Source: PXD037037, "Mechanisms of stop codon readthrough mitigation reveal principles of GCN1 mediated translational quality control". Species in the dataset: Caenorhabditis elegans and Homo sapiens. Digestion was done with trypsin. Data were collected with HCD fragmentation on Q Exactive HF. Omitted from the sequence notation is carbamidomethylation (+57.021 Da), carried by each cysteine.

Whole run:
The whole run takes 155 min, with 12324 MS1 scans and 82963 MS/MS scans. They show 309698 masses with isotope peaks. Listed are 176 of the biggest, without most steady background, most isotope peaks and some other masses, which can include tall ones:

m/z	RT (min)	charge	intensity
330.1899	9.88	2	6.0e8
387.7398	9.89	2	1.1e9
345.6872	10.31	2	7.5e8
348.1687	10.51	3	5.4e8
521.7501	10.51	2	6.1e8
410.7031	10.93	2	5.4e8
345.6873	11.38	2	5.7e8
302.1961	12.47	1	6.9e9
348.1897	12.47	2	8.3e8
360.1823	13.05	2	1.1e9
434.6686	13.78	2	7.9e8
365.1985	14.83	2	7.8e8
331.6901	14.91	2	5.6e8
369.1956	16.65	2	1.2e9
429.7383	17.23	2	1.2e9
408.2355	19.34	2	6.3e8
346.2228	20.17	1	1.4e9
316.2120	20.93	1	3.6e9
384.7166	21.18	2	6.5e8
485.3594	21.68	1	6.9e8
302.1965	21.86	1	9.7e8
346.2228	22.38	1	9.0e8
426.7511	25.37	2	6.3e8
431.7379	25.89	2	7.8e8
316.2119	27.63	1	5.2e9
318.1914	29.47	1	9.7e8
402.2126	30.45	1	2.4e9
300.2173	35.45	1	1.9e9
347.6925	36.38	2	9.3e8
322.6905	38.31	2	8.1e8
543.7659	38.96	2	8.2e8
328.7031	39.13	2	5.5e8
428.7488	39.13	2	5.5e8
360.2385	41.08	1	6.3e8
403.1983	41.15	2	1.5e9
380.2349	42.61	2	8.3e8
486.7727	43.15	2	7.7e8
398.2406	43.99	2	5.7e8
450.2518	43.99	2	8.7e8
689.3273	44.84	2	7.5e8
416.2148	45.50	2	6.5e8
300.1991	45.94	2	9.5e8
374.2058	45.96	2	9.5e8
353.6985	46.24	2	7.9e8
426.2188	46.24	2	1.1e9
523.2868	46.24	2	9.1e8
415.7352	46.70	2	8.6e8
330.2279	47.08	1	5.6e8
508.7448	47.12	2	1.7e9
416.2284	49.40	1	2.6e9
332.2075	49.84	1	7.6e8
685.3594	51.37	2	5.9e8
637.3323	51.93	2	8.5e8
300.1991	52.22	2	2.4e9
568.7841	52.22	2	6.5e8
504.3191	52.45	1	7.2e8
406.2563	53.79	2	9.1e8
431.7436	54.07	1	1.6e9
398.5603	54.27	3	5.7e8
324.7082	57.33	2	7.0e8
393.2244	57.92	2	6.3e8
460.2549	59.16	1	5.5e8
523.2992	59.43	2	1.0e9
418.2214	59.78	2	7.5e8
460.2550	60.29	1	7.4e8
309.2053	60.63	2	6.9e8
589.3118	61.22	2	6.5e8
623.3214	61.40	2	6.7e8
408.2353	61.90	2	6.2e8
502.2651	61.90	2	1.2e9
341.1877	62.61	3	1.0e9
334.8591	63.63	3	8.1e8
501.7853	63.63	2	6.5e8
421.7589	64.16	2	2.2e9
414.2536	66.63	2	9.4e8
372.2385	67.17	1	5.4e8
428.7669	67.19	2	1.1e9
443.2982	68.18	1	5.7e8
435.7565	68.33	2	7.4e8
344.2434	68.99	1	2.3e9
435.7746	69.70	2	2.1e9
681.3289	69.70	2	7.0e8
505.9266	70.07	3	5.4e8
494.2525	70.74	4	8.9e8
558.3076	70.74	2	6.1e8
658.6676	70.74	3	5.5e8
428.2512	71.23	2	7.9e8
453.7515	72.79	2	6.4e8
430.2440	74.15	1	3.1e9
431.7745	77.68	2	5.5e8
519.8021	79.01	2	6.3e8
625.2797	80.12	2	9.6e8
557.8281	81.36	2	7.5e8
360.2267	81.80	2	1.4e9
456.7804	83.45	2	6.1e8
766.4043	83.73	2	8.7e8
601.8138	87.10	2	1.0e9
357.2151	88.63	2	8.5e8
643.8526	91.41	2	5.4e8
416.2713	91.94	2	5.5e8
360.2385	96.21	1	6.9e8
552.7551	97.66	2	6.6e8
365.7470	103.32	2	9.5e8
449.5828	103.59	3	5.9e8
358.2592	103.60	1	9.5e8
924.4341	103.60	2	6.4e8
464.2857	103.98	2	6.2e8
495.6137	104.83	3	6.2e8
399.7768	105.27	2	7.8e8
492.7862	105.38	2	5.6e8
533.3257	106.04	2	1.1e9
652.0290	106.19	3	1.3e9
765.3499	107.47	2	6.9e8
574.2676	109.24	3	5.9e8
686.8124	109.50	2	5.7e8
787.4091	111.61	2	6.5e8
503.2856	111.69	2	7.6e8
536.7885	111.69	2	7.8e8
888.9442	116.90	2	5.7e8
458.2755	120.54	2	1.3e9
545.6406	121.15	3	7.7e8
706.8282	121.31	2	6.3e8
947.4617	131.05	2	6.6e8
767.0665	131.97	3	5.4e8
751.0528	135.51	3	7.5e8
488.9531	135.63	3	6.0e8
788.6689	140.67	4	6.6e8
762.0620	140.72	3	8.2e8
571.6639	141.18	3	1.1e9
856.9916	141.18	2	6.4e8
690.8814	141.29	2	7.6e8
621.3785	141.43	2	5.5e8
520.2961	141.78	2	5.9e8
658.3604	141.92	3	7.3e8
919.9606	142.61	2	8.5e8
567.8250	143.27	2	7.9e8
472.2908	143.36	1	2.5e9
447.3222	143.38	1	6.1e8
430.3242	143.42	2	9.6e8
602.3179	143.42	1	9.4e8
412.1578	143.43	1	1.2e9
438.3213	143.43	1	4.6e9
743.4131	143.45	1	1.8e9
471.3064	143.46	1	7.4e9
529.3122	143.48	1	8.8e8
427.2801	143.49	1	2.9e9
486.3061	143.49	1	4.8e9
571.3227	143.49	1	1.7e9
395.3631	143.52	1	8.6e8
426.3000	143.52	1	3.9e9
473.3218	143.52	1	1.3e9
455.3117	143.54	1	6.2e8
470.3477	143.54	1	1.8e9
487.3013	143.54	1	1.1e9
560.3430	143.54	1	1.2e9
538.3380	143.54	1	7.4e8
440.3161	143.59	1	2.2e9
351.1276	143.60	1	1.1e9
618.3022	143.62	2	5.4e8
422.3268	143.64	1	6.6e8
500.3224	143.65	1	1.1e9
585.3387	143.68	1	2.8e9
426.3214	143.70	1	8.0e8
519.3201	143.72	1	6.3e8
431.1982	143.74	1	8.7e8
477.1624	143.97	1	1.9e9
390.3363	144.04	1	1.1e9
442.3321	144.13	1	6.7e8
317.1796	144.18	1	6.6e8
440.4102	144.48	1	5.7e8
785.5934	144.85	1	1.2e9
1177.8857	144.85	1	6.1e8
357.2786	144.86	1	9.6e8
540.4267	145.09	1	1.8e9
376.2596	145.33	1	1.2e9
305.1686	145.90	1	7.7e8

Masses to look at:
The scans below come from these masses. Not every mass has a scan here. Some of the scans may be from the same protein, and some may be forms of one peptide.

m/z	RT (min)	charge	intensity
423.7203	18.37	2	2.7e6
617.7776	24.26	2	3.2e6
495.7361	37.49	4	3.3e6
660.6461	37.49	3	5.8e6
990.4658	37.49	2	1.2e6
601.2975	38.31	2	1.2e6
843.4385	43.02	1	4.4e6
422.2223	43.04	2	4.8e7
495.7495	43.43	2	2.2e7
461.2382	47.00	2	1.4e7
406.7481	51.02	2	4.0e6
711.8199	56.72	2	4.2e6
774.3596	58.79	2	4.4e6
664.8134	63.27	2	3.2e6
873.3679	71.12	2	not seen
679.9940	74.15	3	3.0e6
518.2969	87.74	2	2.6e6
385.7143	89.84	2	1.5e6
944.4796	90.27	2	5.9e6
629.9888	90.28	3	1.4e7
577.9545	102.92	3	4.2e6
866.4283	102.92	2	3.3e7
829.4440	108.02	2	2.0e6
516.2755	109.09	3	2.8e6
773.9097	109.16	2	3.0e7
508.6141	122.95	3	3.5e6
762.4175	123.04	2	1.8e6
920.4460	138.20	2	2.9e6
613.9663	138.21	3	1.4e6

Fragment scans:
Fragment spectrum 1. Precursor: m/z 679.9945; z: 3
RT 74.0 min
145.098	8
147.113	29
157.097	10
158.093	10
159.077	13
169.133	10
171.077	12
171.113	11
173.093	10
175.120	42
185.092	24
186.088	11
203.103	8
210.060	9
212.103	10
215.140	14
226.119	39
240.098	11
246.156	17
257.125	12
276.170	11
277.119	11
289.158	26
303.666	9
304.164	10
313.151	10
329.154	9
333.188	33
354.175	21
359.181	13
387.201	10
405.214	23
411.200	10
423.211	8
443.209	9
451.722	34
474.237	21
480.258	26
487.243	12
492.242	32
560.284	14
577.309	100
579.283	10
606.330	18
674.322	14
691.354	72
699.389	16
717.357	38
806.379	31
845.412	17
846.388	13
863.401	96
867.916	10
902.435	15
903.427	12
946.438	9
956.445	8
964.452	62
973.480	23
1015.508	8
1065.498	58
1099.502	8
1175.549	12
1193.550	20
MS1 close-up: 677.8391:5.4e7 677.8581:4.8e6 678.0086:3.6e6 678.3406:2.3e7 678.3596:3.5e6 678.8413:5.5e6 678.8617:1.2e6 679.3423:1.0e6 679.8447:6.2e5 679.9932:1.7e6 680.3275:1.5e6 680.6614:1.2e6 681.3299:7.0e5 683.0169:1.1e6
Top candidate: KFESPQQGATTGDNPFSAR
Probability: 0.99
Identified fragments: internal-AT-CO 145.098 | internal-SP-CO 157.097 | y1-NH3 158.093 | internal-TG 159.077 | internal-AT 173.093 | y1 175.120 | internal-SP 185.092 | internal-QG 186.088 | internal-TT 203.103 | internal-NP 212.103 | internal-PQ 226.119 | y2 246.156 | internal-QQ 257.125 | b2 276.170 | internal-FE 277.119 | y5^2+ 289.158 | internal-SPQ 313.151 | y3 333.188 | internal-PQQ 354.175 | b6^2+ 359.181 | b3-H2O 387.201 | b3 405.214 | internal-PQQG 411.200 | b7^2+ 423.211 | b8-NH3^2+ 443.209 | b8^2+ 451.722 | b4-H2O 474.237 | y4 480.258 | b9^2+ 487.243 | b4 492.242 | y5-NH3 560.284 | y5 577.309 | b11-H2O^2+ 579.283 | b13^2+ 674.322 | y6 691.354 | b6 717.357 | y7 806.379 | b7 845.412 | y8 863.401 | b8 902.435 | y9-H2O 946.438 | b9-NH3 956.445 | y9 964.452 | b9 973.480 | y10 1065.498 | y12 1193.550

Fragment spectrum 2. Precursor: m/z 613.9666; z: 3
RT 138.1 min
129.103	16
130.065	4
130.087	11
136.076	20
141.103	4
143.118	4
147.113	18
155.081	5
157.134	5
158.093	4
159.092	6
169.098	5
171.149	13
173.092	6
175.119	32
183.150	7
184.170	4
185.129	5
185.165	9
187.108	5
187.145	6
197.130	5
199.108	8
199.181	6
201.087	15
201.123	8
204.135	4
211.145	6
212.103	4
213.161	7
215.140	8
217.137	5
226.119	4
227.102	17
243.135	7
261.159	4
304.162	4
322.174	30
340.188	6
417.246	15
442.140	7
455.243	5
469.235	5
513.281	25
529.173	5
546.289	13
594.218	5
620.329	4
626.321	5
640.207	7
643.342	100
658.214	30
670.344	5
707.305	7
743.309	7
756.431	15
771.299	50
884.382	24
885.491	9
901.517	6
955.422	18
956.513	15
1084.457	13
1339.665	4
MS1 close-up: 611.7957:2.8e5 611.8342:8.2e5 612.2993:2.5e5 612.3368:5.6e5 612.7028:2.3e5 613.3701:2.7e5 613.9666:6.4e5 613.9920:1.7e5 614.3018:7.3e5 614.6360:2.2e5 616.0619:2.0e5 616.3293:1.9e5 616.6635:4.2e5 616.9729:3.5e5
Top candidate: [Acetyl]-M[Oxidation]DHSELIAELPEIER
Probability: 0.99
Identified fragments: internal-IA-CO 157.134 | y1-NH3 158.093 | internal-AE-CO 173.092 | y1 175.119 | internal-LP-CO 183.150 | internal-IA 185.129 | internal-PE-CO 199.108 | internal-AE 201.087 | internal-LP 211.145 | internal-EL-CO 215.140 | internal-PE 227.102 | internal-EL 243.135 | y2 304.162 | y5^2+ 322.174 | internal-ELP 340.188 | y3 417.246 | b3 442.140 | b4 529.173 | y4 546.289 | b5-CH4SO 594.218 | y5-NH3 626.321 | b5-H2O 640.207 | y5 643.342 | b5 658.214 | b6-CH4SO 707.305 | a6 743.309 | y6 756.431 | b6 771.299 | b7 884.382 | b8 955.422 | y8 956.513 | b9 1084.457

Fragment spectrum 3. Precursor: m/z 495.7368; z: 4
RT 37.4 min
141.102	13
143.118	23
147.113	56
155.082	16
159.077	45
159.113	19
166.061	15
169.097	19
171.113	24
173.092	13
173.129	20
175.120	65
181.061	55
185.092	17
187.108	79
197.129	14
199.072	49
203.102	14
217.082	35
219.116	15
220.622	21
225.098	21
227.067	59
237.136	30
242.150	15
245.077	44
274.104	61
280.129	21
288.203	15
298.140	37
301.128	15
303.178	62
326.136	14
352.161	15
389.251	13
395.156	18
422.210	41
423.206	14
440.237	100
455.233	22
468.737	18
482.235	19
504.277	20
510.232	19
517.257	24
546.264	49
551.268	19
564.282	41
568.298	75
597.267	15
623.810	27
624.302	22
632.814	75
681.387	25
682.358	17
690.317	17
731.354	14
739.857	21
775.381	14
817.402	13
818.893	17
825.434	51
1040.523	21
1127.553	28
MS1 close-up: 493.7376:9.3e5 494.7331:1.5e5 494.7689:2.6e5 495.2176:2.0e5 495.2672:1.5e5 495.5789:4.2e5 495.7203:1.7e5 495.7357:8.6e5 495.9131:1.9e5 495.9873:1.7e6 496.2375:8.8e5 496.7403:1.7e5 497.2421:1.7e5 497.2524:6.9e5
Top candidate: EDVSADVHSSQGSLQHQR
Probability: 0.99
Identified fragments: internal-SA 159.077 | internal-VS-CO 159.113 | internal-VS-H2O 169.097 | y1 175.120 | internal-VS 187.108 | a2 217.082 | y3^2+ 220.622 | internal-HS 225.098 | b2-H2O 227.067 | internal-VH 237.136 | internal-LQ 242.150 | b2 245.077 | internal-SAD 274.104 | y2 303.178 | b3-H2O 326.136 | internal-DVH 352.161 | y11^3+ 422.210 | y3-NH3 423.206 | y3 440.237 | y12^3+ 455.233 | y8-NH3^2+ 468.737 | y14^3+ 517.257 | y15^3+ 546.264 | y4-NH3 551.268 | y10^2+ 564.282 | y4 568.298 | y11-H2O^2+ 623.810 | y11-NH3^2+ 624.302 | y11^2+ 632.814 | y5 681.387 | y12^2+ 682.358 | y13-NH3^2+ 731.354 | y13^2+ 739.857 | y14^2+ 775.381 | y15^2+ 818.893 | y7 825.434 | y9 1040.523 | y10 1127.553

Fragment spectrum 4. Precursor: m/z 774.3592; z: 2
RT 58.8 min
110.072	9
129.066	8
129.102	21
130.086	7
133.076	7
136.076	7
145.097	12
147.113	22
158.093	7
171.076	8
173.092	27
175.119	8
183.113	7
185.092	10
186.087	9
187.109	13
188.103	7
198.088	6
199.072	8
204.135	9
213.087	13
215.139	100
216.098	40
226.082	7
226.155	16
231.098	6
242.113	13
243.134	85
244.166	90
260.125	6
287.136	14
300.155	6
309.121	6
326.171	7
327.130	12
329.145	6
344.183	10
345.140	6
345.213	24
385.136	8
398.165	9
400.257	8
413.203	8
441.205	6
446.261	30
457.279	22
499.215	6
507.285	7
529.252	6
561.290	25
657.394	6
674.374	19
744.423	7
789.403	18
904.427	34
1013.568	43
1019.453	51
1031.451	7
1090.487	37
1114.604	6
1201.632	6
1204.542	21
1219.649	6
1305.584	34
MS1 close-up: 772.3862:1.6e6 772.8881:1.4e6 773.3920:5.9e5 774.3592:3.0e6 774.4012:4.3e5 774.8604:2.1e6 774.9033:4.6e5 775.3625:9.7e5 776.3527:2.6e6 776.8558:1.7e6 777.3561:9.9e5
Top candidate: LETNADDDLDTTPK
Probability: 0.99
Identified fragments: y1-H2O 129.102 | y1-NH3 130.086 | y1 147.113 | internal-NA-CO 158.093 | internal-NA 186.087 | internal-TN-CO 188.103 | internal-TN-H2O 198.088 | internal-ET-H2O 213.087 | a2 215.139 | internal-TN 216.098 | y2-H2O 226.155 | internal-ET 231.098 | b2 243.134 | y2 244.166 | internal-TNA 287.136 | internal-TTP 300.155 | b3-H2O 326.171 | internal-ETN-H2O 327.130 | b3 344.183 | internal-ETN 345.140 | y3 345.213 | b4-NH3 441.205 | y4 446.261 | y5 561.290 | y6 674.374 | y7 789.403 | y8 904.427 | y9 1019.453 | y10 1090.487 | y11 1204.542 | y12 1305.584

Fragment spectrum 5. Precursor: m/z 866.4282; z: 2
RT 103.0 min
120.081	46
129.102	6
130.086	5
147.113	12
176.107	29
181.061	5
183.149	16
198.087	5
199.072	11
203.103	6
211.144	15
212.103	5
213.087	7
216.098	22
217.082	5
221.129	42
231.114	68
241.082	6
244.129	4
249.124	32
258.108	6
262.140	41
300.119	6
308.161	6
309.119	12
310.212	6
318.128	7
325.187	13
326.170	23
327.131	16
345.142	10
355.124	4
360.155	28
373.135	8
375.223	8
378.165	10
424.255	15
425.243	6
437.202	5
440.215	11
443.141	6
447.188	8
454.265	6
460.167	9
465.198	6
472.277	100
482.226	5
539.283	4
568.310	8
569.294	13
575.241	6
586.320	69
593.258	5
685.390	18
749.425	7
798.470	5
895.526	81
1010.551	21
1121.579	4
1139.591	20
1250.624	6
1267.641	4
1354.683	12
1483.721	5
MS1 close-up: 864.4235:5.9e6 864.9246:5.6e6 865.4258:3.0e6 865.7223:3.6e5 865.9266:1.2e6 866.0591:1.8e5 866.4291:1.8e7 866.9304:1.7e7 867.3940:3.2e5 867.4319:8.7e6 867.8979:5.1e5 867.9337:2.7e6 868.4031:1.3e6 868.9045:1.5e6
Top candidate: FTESQEDPLVNPIDK
Probability: 0.99
Identified fragments: imm F 120.081 | y1-H2O 129.102 | y1-NH3 130.086 | y1 147.113 | internal-PL-CO 183.149 | internal-SQ-H2O 198.087 | internal-ES-H2O 199.072 | internal-PL 211.144 | internal-NP 212.103 | internal-DP 213.087 | internal-SQ 216.098 | internal-ES 217.082 | a2 221.129 | b2-H2O 231.114 | y2-H2O 244.129 | b2 249.124 | internal-QE 258.108 | y2 262.140 | internal-TES-H2O 300.119 | internal-PLV 310.212 | internal-TES 318.128 | internal-NPI 325.187 | internal-DPL 326.170 | internal-ESQ-H2O 327.131 | internal-ESQ 345.142 | internal-QED-H2O 355.124 | b3-H2O 360.155 | internal-QED 373.135 | y3 375.223 | b3 378.165 | internal-PLVN 424.255 | internal-DPLV 425.243 | a4 437.202 | internal-NPID 440.215 | b4-H2O 447.188 | y4-H2O 454.265 | internal-SQED 460.167 | b4 465.198 | y4 472.277 | y5-H2O 568.310 | y5-NH3 569.294 | b5-H2O 575.241 | y5 586.320 | b5 593.258 | y6 685.390 | y7 798.470 | y8 895.526 | y9 1010.551 | y10-H2O 1121.579 | y10 1139.591 | y11-NH3 1250.624 | y11 1267.641 | y12 1354.683 | y13 1483.721

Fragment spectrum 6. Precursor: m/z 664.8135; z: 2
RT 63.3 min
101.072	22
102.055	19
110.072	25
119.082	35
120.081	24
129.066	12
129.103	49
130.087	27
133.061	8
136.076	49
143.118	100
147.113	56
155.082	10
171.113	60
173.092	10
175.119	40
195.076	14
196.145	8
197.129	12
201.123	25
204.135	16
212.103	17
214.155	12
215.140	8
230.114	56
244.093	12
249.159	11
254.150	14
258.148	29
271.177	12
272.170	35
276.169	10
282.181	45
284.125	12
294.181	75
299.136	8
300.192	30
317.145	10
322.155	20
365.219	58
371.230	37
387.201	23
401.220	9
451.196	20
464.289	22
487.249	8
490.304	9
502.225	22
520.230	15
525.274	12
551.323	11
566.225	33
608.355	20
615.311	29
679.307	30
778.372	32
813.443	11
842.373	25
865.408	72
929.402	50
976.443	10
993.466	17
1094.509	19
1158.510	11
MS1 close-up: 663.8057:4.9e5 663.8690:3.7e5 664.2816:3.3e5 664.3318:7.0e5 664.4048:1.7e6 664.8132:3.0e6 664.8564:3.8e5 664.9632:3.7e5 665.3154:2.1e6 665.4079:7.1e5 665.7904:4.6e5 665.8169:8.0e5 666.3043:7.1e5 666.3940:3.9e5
Top candidate: GITQSYIDEM[Oxidation]R
Probability: 0.99
Identified fragments: imm Q 101.072 | imm E 102.055 | imm Y 136.076 | a2 143.118 | b2 171.113 | y1 175.119 | b3-H2O 254.150 | internal-TQS-H2O 299.136 | internal-TQS 317.145 | y2 322.155 | y3-CH4SO 387.201 | y3 451.196 | b5 487.249 | y4-CH4SO 502.225 | y8-H2O^2+ 520.230 | y4 566.225 | y5-CH4SO 615.311 | y5 679.307 | y6-CH4SO 778.372 | y6 842.373 | y7-CH4SO 865.408 | y7 929.402 | y8-CH4SO 993.466 | y9-CH4SO 1094.509 | y9 1158.510

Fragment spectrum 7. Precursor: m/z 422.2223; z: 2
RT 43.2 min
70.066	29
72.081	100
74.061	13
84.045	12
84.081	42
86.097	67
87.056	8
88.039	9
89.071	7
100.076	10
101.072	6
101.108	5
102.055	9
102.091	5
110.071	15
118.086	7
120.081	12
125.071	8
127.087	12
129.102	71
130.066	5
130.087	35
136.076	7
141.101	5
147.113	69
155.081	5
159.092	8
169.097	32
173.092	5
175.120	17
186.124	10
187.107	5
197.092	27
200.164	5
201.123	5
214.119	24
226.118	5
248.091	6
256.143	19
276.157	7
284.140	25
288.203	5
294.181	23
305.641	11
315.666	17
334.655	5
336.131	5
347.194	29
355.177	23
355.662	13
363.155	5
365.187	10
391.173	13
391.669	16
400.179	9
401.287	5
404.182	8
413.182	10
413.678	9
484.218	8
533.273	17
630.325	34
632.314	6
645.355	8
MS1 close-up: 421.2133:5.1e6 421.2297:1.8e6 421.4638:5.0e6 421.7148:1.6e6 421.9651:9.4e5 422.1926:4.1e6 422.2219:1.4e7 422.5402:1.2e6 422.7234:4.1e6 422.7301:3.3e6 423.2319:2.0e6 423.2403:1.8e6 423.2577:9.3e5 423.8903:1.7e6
Top candidate: VNPWAEK
Probability: 0.99
Identified fragments: imm P 70.066 | imm V 72.081 | imm E-H2O 84.045 | imm K-NH3 84.081 | imm N 87.056 | imm K 101.108 | imm E 102.055 | y1-H2O 129.102 | y1-NH3 130.087 | y1 147.113 | imm W 159.092 | a2 186.124 | b2-NH3 197.092 | b2 214.119 | y2 276.157 | y5^2+ 315.666 | y3 347.194 | internal-PWA 355.177 | internal-PWAE 484.218 | y4 533.273 | y5 630.325

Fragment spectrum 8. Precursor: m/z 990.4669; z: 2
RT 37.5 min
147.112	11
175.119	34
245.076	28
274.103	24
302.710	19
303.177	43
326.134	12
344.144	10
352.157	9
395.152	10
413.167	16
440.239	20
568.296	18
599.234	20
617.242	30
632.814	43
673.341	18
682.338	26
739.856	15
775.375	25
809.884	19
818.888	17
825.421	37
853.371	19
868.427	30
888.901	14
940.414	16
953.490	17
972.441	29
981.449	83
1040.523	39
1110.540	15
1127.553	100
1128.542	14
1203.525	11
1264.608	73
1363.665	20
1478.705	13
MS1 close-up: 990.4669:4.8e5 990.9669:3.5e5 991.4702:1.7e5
The same neutral mass as scan 3, at another charge and at about the same time. Shared peaks include scan 3's y4, y7, y9, y10, y11^2+, y13^2+, y14^2+ and y15^2+.
Top candidate: EDVSADVHSSQGSLQHQR
Probability: 0.99
Identified fragments: y1 175.119 | b2 245.076 | internal-SAD 274.103 | y2 303.177 | b3-H2O 326.134 | b3 344.144 | b4-H2O 413.167 | y3 440.239 | y4 568.296 | b6-H2O 599.234 | b6 617.242 | y11^2+ 632.814 | y12-H2O^2+ 673.341 | y12^2+ 682.338 | y13^2+ 739.856 | y14^2+ 775.375 | y15-H2O^2+ 809.884 | y15^2+ 818.888 | y7 825.421 | b8 853.371 | y16^2+ 868.427 | y8 953.490 | precursor-H2O^2+ 981.449 | y9 1040.523 | y10-NH3 1110.540 | y10 1127.553 | y11 1264.608 | y12 1363.665 | y13 1478.705

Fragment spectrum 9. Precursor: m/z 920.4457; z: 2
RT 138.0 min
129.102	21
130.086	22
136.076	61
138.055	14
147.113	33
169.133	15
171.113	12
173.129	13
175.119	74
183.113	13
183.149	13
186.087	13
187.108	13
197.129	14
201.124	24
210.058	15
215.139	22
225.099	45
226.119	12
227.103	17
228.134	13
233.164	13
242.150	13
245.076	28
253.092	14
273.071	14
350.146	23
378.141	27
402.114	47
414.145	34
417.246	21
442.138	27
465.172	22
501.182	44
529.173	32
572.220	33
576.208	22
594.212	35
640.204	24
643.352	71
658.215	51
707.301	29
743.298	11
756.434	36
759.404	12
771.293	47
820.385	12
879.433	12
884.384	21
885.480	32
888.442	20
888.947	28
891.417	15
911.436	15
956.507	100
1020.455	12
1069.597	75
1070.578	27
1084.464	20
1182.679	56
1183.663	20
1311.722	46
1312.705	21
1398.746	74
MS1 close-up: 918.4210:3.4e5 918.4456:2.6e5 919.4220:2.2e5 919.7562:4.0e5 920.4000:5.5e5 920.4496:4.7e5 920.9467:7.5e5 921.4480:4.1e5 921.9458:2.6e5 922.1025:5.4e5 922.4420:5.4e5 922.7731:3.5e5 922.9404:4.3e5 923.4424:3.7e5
The same neutral mass as scan 2, in a different charge state and at about the same time. Recurring here: scan 2's b6, b7, b9, y1, y3, y5, y6 and y8.
Top candidate: [Acetyl]-M[Oxidation]DHSELIAELPEIER
Probability: 0.99
Identified fragments: y1 175.119 | internal-HS 225.099 | internal-PE 227.103 | internal-DH 253.092 | b3-CH4SO 378.141 | a3 414.145 | y3 417.246 | b3 442.138 | b4-CH4SO 465.172 | b4 529.173 | b5-CH4SO 594.212 | b5-H2O 640.204 | y5 643.352 | b5 658.215 | b6-CH4SO 707.301 | y6 756.434 | y13-H2O^2+ 759.404 | b6 771.293 | b7-CH4SO 820.385 | b7 884.384 | y7 885.480 | precursor-CH4SO^2+ 888.442 | precursor-CH4SO^2+ isotope 888.947 | b8-CH4SO 891.417 | precursor-H2O^2+ 911.436 | y8 956.507 | y9 1069.597 | b9 1084.464 | y10 1182.679 | y11 1311.722 | y12 1398.746

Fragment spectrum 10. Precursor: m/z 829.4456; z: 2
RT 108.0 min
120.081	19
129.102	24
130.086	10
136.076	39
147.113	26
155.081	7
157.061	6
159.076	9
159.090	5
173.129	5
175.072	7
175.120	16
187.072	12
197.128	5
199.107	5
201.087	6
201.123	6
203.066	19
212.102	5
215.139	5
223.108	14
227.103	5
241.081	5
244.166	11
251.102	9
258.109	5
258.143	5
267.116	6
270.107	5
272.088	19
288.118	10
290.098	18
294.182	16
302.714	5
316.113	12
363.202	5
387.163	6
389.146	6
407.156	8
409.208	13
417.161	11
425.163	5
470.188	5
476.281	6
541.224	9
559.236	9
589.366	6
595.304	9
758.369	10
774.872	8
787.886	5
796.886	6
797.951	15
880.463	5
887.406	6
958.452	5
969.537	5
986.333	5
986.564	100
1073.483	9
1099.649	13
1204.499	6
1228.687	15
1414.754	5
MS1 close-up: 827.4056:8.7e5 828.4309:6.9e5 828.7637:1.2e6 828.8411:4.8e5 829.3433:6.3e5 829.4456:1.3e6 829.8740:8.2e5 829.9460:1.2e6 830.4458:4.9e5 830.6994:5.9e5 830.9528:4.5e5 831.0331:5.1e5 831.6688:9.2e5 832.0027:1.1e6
Top candidate: AATGEEIPNSVLLTSR
Probability: 0.99
Identified fragments: y1 175.120 | internal-TGE-H2O 270.107 | internal-TGE 288.118 | internal-GEE 316.113 | y3 363.202 | internal-TGEE 417.161 | y4 476.281 | b6-H2O 541.224 | b6 559.236 | y5 589.366 | y9-NH3 969.537 | y9 986.564 | y10 1099.649 | y11 1228.687 | y13 1414.754

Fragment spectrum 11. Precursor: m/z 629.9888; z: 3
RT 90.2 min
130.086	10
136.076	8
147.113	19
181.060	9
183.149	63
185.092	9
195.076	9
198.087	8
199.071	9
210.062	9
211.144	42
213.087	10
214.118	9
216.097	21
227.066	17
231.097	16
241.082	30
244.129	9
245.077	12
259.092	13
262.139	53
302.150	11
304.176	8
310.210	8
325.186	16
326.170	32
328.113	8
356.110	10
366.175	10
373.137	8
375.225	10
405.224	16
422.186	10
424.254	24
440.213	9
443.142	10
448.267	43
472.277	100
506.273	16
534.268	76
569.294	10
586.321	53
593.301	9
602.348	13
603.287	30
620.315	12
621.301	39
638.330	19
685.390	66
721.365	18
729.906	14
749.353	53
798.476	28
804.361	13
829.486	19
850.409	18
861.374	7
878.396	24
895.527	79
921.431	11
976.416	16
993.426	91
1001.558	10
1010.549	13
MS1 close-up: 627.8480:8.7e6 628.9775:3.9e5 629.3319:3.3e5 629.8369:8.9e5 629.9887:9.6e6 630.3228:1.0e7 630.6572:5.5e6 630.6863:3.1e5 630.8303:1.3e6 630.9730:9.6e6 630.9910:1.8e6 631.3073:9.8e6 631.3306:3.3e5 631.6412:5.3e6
Against scan 5, the neutral mass is about 156.10 Da heavier. Shared peaks include scan 5's y2, y3, y4, y5, y6, y7, y8 and y9. Shifted by that mass: that scan's b2 to 405.224 (b3 here), b3 to 534.268 (b4 here), b4 to 621.301 (b5 here), b5 to 749.353 (b6 here).
Top candidate: RFTESQEDPLVNPIDK
Probability: 0.99
Identified fragments: y1-NH3 130.086 | y1 147.113 | internal-PL-CO 183.149 | internal-DP-CO 185.092 | internal-SQ-H2O 198.087 | internal-PL 211.144 | internal-DP 213.087 | internal-VN 214.118 | internal-SQ 216.097 | internal-ED-H2O 227.066 | internal-TE 231.097 | y2-H2O 244.129 | internal-ED 245.077 | y2 262.139 | b5-H2O^2+ 302.150 | b2 304.176 | internal-NPI 325.186 | internal-DPL 326.170 | b6-H2O^2+ 366.175 | internal-QED 373.137 | y3 375.225 | b3 405.224 | internal-PLVN 424.254 | internal-NPID 440.213 | y8^2+ 448.267 | y4 472.277 | a4 506.273 | b4 534.268 | y5-NH3 569.294 | y5 586.321 | a5 593.301 | b5-H2O 603.287 | b5 621.301 | y6 685.390 | a6 721.365 | b6 749.353 | y7 798.476 | a7 850.409 | b7-NH3 861.374 | b7 878.396 | y8 895.527 | b8 993.426 | y9 1010.549

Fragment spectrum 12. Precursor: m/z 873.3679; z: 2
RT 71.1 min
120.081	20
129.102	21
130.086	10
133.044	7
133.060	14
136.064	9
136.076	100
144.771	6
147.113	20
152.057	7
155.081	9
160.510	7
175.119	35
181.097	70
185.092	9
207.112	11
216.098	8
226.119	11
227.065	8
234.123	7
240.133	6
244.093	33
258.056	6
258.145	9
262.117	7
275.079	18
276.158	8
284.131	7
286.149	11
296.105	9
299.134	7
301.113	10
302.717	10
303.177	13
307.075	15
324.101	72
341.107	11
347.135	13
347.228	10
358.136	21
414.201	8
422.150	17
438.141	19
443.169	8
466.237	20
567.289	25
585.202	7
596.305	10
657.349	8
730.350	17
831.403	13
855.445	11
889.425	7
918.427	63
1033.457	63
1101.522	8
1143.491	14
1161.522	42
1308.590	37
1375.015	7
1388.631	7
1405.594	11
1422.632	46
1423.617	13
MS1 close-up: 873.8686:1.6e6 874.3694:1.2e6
Top candidate: YCNFQDSTYTYQR
Probability: 0.99
Identified fragments: imm F 120.081 | imm C(cam) 133.044 | imm Y 136.076 | y1 175.119 | internal-QD-CO 216.098 | internal-NF-CO 234.123 | internal-QD 244.093 | internal-NF 262.117 | internal-CN 275.079 | y2-NH3 286.149 | a2 296.105 | y2 303.177 | b2 324.101 | internal-CNF 422.150 | b3 438.141 | y3 466.237 | y4 567.289 | b4 585.202 | y5 730.350 | y6 831.403 | y7 918.427 | y8 1033.457 | y9-H2O 1143.491 | y9 1161.522 | y10 1308.590 | y11-NH3 1405.594 | y11 1422.632

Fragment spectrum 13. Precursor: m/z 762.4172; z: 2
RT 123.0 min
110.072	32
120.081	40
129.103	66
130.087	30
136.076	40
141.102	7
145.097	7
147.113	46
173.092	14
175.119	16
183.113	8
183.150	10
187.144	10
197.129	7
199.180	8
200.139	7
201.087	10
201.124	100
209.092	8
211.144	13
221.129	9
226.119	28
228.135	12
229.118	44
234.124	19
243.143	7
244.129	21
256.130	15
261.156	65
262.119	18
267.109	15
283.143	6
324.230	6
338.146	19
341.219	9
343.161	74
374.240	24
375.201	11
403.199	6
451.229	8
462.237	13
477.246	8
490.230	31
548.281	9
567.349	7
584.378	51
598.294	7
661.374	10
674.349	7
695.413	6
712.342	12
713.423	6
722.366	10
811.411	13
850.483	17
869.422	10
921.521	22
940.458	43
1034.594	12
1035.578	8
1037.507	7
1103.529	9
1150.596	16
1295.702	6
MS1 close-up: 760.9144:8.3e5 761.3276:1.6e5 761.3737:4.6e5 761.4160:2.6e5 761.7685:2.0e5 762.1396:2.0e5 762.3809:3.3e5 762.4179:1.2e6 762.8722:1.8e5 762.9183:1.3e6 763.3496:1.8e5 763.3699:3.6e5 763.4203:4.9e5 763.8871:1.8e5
Top candidate: DINFLAHEPIINK
Probability: 0.99
Identified fragments: imm H 110.072 | imm F 120.081 | y1-H2O 129.103 | y1-NH3 130.087 | y1 147.113 | internal-PI-CO 183.150 | internal-IN-CO 200.139 | a2 201.124 | internal-PI 211.144 | internal-IN 228.135 | b2 229.118 | internal-NF-CO 234.124 | y2-NH3 244.129 | y2 261.156 | internal-NF 262.119 | internal-HE 267.109 | internal-PII 324.230 | internal-AHE 338.146 | internal-IIN 341.219 | b3 343.161 | y3 374.240 | internal-INF 375.201 | internal-LAHE 451.229 | a4 462.237 | internal-HEPI 477.246 | b4 490.230 | y5-NH3 567.349 | y5 584.378 | b6 674.349 | y6-H2O 695.413 | y6 713.423 | b7 811.411 | y7 850.483 | y8 921.521 | b8 940.458 | y9 1034.594 | b9 1037.507 | b10 1150.596 | y11 1295.702

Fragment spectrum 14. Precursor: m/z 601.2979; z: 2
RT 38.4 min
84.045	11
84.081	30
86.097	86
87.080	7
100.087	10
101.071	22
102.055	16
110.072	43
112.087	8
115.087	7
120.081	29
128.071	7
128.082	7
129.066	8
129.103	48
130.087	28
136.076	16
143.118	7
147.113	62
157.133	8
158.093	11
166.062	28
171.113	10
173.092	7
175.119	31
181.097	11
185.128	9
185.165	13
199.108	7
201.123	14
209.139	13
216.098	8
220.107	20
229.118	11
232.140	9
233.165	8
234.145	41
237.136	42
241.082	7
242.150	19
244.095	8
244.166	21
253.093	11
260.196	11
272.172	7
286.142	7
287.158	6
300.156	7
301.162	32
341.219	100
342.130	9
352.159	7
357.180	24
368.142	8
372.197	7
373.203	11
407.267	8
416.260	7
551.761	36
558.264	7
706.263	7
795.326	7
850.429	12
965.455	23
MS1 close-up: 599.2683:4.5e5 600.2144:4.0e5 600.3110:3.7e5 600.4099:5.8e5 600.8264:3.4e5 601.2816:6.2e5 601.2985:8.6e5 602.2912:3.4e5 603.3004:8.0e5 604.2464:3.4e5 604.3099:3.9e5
Top candidate: VHDGQEEFIK
Probability: 0.99
Identified fragments: imm E-H2O 84.045 | imm K-NH3 84.081 | imm L/I 86.097 | imm Q 101.071 | imm E 102.055 | imm H 110.072 | imm F 120.081 | y1-H2O 129.103 | y1-NH3 130.087 | y1 147.113 | a2 209.139 | b2 237.136 | y2 260.196 | b3 352.159 | y3 407.267 | y9^2+ 551.761 | b7 795.326 | y7 850.429 | y8 965.455

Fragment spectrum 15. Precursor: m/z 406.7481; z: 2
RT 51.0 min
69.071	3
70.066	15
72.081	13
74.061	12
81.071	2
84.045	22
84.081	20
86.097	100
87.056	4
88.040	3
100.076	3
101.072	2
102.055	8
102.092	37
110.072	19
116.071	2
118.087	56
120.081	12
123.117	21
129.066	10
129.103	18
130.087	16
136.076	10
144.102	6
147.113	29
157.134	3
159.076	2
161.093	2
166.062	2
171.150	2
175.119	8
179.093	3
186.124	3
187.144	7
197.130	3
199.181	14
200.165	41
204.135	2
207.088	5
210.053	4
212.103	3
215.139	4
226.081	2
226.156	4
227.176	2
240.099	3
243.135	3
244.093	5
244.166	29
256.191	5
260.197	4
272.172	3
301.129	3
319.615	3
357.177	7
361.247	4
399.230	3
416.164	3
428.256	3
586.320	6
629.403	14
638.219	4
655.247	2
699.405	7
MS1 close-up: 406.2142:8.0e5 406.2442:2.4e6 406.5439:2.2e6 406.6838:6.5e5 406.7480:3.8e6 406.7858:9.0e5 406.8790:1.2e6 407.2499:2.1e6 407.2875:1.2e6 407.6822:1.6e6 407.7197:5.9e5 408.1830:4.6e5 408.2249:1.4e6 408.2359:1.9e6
Top candidate: ILENVPK
Probability: 0.55
Alternative assignments: anything else, probability 0.45
Identified fragments: imm P 70.066 | imm V 72.081 | imm E-H2O 84.045 | imm K-NH3 84.081 | imm L/I 86.097 | imm N 87.056 | imm E 102.055 | y1-H2O 129.103 | y1-NH3 130.087 | y1 147.113 | a2 199.181 | y2-H2O 226.156 | b2 227.176 | y2 244.166 | internal-LEN 357.177 | y5 586.320 | y6 699.405

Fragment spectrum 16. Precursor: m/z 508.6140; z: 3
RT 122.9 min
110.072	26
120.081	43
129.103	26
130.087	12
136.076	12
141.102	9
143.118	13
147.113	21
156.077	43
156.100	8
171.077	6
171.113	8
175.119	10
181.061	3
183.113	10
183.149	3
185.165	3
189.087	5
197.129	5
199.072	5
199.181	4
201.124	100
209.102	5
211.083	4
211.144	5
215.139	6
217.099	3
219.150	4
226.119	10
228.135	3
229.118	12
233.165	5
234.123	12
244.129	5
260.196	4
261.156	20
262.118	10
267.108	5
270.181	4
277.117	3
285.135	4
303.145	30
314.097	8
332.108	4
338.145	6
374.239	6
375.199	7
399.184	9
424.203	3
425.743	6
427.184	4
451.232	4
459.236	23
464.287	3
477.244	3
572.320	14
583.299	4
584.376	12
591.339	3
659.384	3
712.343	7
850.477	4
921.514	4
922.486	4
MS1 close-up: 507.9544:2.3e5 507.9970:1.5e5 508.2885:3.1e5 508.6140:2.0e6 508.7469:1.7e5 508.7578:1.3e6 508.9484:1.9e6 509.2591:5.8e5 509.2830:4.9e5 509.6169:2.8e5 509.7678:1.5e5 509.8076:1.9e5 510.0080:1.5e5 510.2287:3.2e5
The same neutral mass as scan 13, at another charge and at about the same time. Recurring here: that scan's b2, y1, y2, y3, y5, y7 and y8.
Top candidate: DINFLAHEPIINK
Probability: 0.99
Identified fragments: imm H 110.072 | imm F 120.081 | y1-H2O 129.103 | y1-NH3 130.087 | y1 147.113 | internal-PI-CO 183.149 | a2 201.124 | internal-AH 209.102 | internal-PI 211.144 | internal-IN 228.135 | b2 229.118 | internal-NF-CO 234.123 | y2-NH3 244.129 | y2 261.156 | internal-NF 262.118 | internal-HE 267.108 | internal-AHE 338.145 | y3 374.239 | y7^2+ 425.743 | internal-LAHE 451.232 | internal-HEPI 477.244 | y5 584.376 | y10^2+ 591.339 | y7 850.477 | y8 921.514

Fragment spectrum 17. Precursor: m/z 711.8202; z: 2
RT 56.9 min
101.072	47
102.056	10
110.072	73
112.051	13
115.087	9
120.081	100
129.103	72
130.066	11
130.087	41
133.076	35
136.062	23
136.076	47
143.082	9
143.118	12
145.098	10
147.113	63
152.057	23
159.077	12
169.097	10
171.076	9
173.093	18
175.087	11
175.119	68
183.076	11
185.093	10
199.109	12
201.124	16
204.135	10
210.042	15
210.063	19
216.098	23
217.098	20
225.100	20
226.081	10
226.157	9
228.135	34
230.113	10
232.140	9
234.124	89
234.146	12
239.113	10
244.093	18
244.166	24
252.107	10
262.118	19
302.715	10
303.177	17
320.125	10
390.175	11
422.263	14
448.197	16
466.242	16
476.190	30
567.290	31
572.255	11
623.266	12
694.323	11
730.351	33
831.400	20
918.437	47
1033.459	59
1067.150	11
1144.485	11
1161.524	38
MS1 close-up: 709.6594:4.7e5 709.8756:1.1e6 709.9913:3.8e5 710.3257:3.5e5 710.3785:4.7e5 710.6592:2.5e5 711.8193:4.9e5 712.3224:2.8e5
Relative to scan 12, the neutral mass is about 323.10 Da lighter. Recurring here: scan 12's y2, y3, y4, y5, y6, y7, y8 and y9.
Top candidate: NFQDSTYTYQR
Probability: 0.99
Identified fragments: imm Q 101.072 | imm F 120.081 | imm Y 136.076 | y1 175.119 | a2 234.124 | b2 262.118 | y2 303.177 | b3 390.175 | y3 466.242 | y4 567.290 | y9-H2O^2+ 572.255 | y5 730.351 | y6 831.400 | y7 918.437 | y8 1033.459 | y9-NH3 1144.485 | y9 1161.524

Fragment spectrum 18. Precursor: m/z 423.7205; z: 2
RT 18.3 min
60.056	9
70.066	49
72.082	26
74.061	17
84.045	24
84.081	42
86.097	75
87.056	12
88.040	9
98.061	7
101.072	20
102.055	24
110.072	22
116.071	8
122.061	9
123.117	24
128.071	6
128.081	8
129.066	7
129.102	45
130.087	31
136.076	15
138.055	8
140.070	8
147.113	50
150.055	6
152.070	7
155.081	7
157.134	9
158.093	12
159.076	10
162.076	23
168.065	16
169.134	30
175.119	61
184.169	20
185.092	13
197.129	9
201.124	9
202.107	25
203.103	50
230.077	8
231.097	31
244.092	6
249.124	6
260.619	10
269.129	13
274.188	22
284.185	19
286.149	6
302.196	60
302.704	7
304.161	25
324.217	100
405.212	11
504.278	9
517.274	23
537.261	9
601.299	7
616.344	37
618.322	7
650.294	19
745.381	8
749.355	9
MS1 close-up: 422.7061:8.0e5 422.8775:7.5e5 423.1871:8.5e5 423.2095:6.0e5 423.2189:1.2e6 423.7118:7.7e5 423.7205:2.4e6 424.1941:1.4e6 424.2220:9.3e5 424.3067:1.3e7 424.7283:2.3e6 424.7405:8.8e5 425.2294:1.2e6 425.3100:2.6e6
Top candidate: TEVNEVR
Probability: 0.90
Alternative assignments: TEPSKER, probability 0.10
Identified fragments for the first candidate: imm V 72.082 | a1 74.061 | imm E-H2O 84.045 | imm N 87.056 | imm E 102.055 | y1-NH3 158.093 | y1 175.119 | a2 203.103 | b2 231.097 | y2 274.188 | y4 517.274 | y5 616.344 | y6 745.381

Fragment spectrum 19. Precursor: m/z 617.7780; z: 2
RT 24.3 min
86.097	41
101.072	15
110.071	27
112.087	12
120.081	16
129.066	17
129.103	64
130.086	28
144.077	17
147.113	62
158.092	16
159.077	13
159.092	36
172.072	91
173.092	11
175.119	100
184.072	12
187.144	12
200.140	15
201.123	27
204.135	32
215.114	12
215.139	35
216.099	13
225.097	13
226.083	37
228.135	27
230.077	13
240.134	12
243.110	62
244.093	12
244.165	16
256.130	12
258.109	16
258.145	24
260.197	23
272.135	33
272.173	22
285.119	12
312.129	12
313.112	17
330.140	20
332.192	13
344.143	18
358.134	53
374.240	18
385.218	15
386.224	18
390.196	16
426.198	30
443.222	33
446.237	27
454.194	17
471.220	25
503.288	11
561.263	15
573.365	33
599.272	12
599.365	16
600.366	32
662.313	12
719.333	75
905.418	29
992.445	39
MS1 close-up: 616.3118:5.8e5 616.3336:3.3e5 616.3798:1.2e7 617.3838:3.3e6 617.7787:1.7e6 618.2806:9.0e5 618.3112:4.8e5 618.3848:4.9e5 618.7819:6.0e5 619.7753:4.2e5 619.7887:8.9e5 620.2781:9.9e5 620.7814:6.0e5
Top candidate: NGASWGTDNGQK
Probability: 0.99
Identified fragments: imm Q 101.072 | y1-H2O 129.103 | y1-NH3 130.086 | a2 144.077 | y1 147.113 | imm W 159.092 | b2 172.072 | a3 215.114 | internal-GAS 216.099 | b3-H2O 225.097 | b3-NH3 226.083 | b3 243.110 | y2-NH3 258.145 | b4-H2O 312.129 | b4-NH3 313.112 | b4 330.140 | y3 332.192 | y4 446.237 | y5 561.263 | y6 662.313 | y7 719.333 | y8 905.418 | y9 992.445

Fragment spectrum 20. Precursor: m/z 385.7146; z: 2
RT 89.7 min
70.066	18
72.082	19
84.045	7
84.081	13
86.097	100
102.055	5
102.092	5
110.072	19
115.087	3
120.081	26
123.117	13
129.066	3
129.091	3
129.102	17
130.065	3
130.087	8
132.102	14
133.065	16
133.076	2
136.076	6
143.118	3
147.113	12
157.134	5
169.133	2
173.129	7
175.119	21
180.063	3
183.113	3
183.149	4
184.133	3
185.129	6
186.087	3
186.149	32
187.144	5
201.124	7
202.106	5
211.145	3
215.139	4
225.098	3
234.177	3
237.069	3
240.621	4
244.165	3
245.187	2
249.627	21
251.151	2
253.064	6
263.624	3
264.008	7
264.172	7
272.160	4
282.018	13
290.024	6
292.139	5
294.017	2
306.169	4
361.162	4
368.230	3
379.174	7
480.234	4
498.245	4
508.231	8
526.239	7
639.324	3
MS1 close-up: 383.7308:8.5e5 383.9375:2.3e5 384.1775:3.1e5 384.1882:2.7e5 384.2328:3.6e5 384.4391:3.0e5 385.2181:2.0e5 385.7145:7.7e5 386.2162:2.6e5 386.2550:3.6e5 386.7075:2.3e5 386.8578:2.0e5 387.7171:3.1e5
Top candidate: none found

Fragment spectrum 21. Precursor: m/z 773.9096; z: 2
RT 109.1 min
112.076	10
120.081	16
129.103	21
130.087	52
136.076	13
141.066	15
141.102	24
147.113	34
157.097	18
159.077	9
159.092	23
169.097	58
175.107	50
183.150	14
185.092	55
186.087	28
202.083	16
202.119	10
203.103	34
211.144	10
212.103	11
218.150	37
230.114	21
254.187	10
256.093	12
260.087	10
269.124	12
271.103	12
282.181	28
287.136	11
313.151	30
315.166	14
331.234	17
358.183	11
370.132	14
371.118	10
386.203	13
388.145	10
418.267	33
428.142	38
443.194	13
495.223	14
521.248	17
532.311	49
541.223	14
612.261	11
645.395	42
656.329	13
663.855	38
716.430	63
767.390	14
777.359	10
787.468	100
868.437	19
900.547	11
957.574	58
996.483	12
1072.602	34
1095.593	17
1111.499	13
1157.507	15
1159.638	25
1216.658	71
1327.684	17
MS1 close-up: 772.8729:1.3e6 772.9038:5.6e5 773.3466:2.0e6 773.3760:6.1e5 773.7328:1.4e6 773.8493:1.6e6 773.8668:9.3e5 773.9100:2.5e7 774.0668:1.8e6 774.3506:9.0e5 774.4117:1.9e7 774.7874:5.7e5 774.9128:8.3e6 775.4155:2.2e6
Top candidate: TTQGSDGLAALNSLAK
Probability: 0.99
Identified fragments: y1-H2O 129.103 | y1-NH3 130.087 | y1 147.113 | a2 175.107 | b2-H2O 185.092 | internal-QG 186.087 | internal-NS 202.083 | internal-TQ-CO 202.119 | b2 203.103 | internal-TQ-H2O 212.103 | y2 218.150 | internal-TQ 230.114 | internal-GSD 260.087 | internal-TQG-H2O 269.124 | internal-TQG 287.136 | b3-H2O 313.151 | internal-LNS 315.166 | y3 331.234 | internal-ALNS 386.203 | internal-QGSD 388.145 | y4 418.267 | y5 532.311 | y6 645.395 | y14-H2O^2+ 663.855 | y7 716.430 | y8 787.468 | y9 900.547 | y10 957.574 | y11 1072.602 | y12 1159.638 | y13 1216.658 | y14-NH3 1327.684

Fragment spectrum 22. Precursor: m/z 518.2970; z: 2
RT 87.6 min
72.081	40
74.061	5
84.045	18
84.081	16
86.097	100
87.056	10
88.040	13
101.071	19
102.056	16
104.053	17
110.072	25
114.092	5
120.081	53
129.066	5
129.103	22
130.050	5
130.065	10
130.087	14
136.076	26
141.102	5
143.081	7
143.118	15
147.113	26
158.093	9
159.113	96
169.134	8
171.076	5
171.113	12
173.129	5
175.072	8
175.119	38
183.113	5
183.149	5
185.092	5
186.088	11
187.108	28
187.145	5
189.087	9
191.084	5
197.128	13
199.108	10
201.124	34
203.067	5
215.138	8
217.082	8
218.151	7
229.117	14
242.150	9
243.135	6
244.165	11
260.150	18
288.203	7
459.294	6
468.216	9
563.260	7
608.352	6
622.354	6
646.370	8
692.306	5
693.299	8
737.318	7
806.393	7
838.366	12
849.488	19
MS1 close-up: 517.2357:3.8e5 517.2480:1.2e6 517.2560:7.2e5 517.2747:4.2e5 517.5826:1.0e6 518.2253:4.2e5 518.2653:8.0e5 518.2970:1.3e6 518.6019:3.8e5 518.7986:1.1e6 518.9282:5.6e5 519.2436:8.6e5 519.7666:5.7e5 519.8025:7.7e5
Top candidate: SVGGLYGALAK
Probability: 0.98
Identified fragments: imm V 72.081 | imm K-NH3 84.081 | imm L/I 86.097 | internal-GA-CO 101.071 | internal-GA 129.066 | y1-H2O 129.103 | y1-NH3 130.087 | imm Y 136.076 | internal-GL-CO 143.118 | y1 147.113 | a2 159.113 | internal-GL 171.113 | b2 187.108 | y2-NH3 201.124 | y2 218.151 | internal-GAL 242.150 | y5 459.294 | y6 622.354 | y9 849.488

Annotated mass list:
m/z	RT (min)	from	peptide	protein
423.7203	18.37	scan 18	TEVNEVR	lsm-4
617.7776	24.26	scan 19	NGASWGTDNGQK	kola-4
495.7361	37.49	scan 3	EDVSADVHSSQGSLQHQR	gfi-2
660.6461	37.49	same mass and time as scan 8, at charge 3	EDVSADVHSSQGSLQHQR	gfi-2
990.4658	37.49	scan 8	EDVSADVHSSQGSLQHQR	gfi-2
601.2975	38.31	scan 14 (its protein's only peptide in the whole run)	VHDGQEEFIK	FTH domain-containing protein (G5ECG9) (rests on one peptide)
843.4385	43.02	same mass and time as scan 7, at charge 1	VNPWAEK	gpc-2
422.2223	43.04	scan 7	VNPWAEK	gpc-2
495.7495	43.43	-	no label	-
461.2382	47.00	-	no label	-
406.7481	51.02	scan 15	ILENVPK (uncertain)	ogt-1, if the peptide is right
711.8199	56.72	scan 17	NFQDSTYTYQR	kola-4
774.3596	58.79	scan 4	LETNADDDLDTTPK	gfi-2
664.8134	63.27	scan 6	GITQSYIDEM[Oxidation]R	gfi-2
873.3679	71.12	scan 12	YCNFQDSTYTYQR	kola-4
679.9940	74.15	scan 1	KFESPQQGATTGDNPFSAR	gfi-2
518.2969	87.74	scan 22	SVGGLYGALAK	exos-7
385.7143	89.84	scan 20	no label	-
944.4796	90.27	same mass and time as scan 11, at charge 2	RFTESQEDPLVNPIDK	gpc-2
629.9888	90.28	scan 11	RFTESQEDPLVNPIDK	gpc-2
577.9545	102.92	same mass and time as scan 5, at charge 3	FTESQEDPLVNPIDK	gpc-2
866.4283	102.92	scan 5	FTESQEDPLVNPIDK	gpc-2
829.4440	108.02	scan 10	AATGEEIPNSVLLTSR	ogt-1
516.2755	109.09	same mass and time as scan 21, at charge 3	TTQGSDGLAALNSLAK	kola-4
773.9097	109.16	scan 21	TTQGSDGLAALNSLAK	kola-4
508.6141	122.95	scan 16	DINFLAHEPIINK	lpd-7
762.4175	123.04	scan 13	DINFLAHEPIINK	lpd-7
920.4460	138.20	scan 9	[Acetyl]-M[Oxidation]DHSELIAELPEIER	gfi-2
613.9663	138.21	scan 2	[Acetyl]-M[Oxidation]DHSELIAELPEIER	gfi-2

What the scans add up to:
- Scans 1, 2, 3, 4, 6, 8 and 9: 5 peptides of ANK_REP_REGION domain-containing protein (gfi-2, Q95ZS1). These scans cover residues 1-15, 180-190, 329-347, 382-399 and 431-444 of its 480 residues.
- Scans 5, 7 and 11: 3 peptides of G protein gamma domain-containing protein (gpc-2, G5ECT6). These scans cover residues 33-48 and 50-56 of its 62 residues.
- Scans 12, 17, 19 and 21: 4 peptides of VWFA domain-containing protein (kola-4, Q9XUT9). These scans cover residues 190-205, 402-413 and 416-428 of its 507 residues.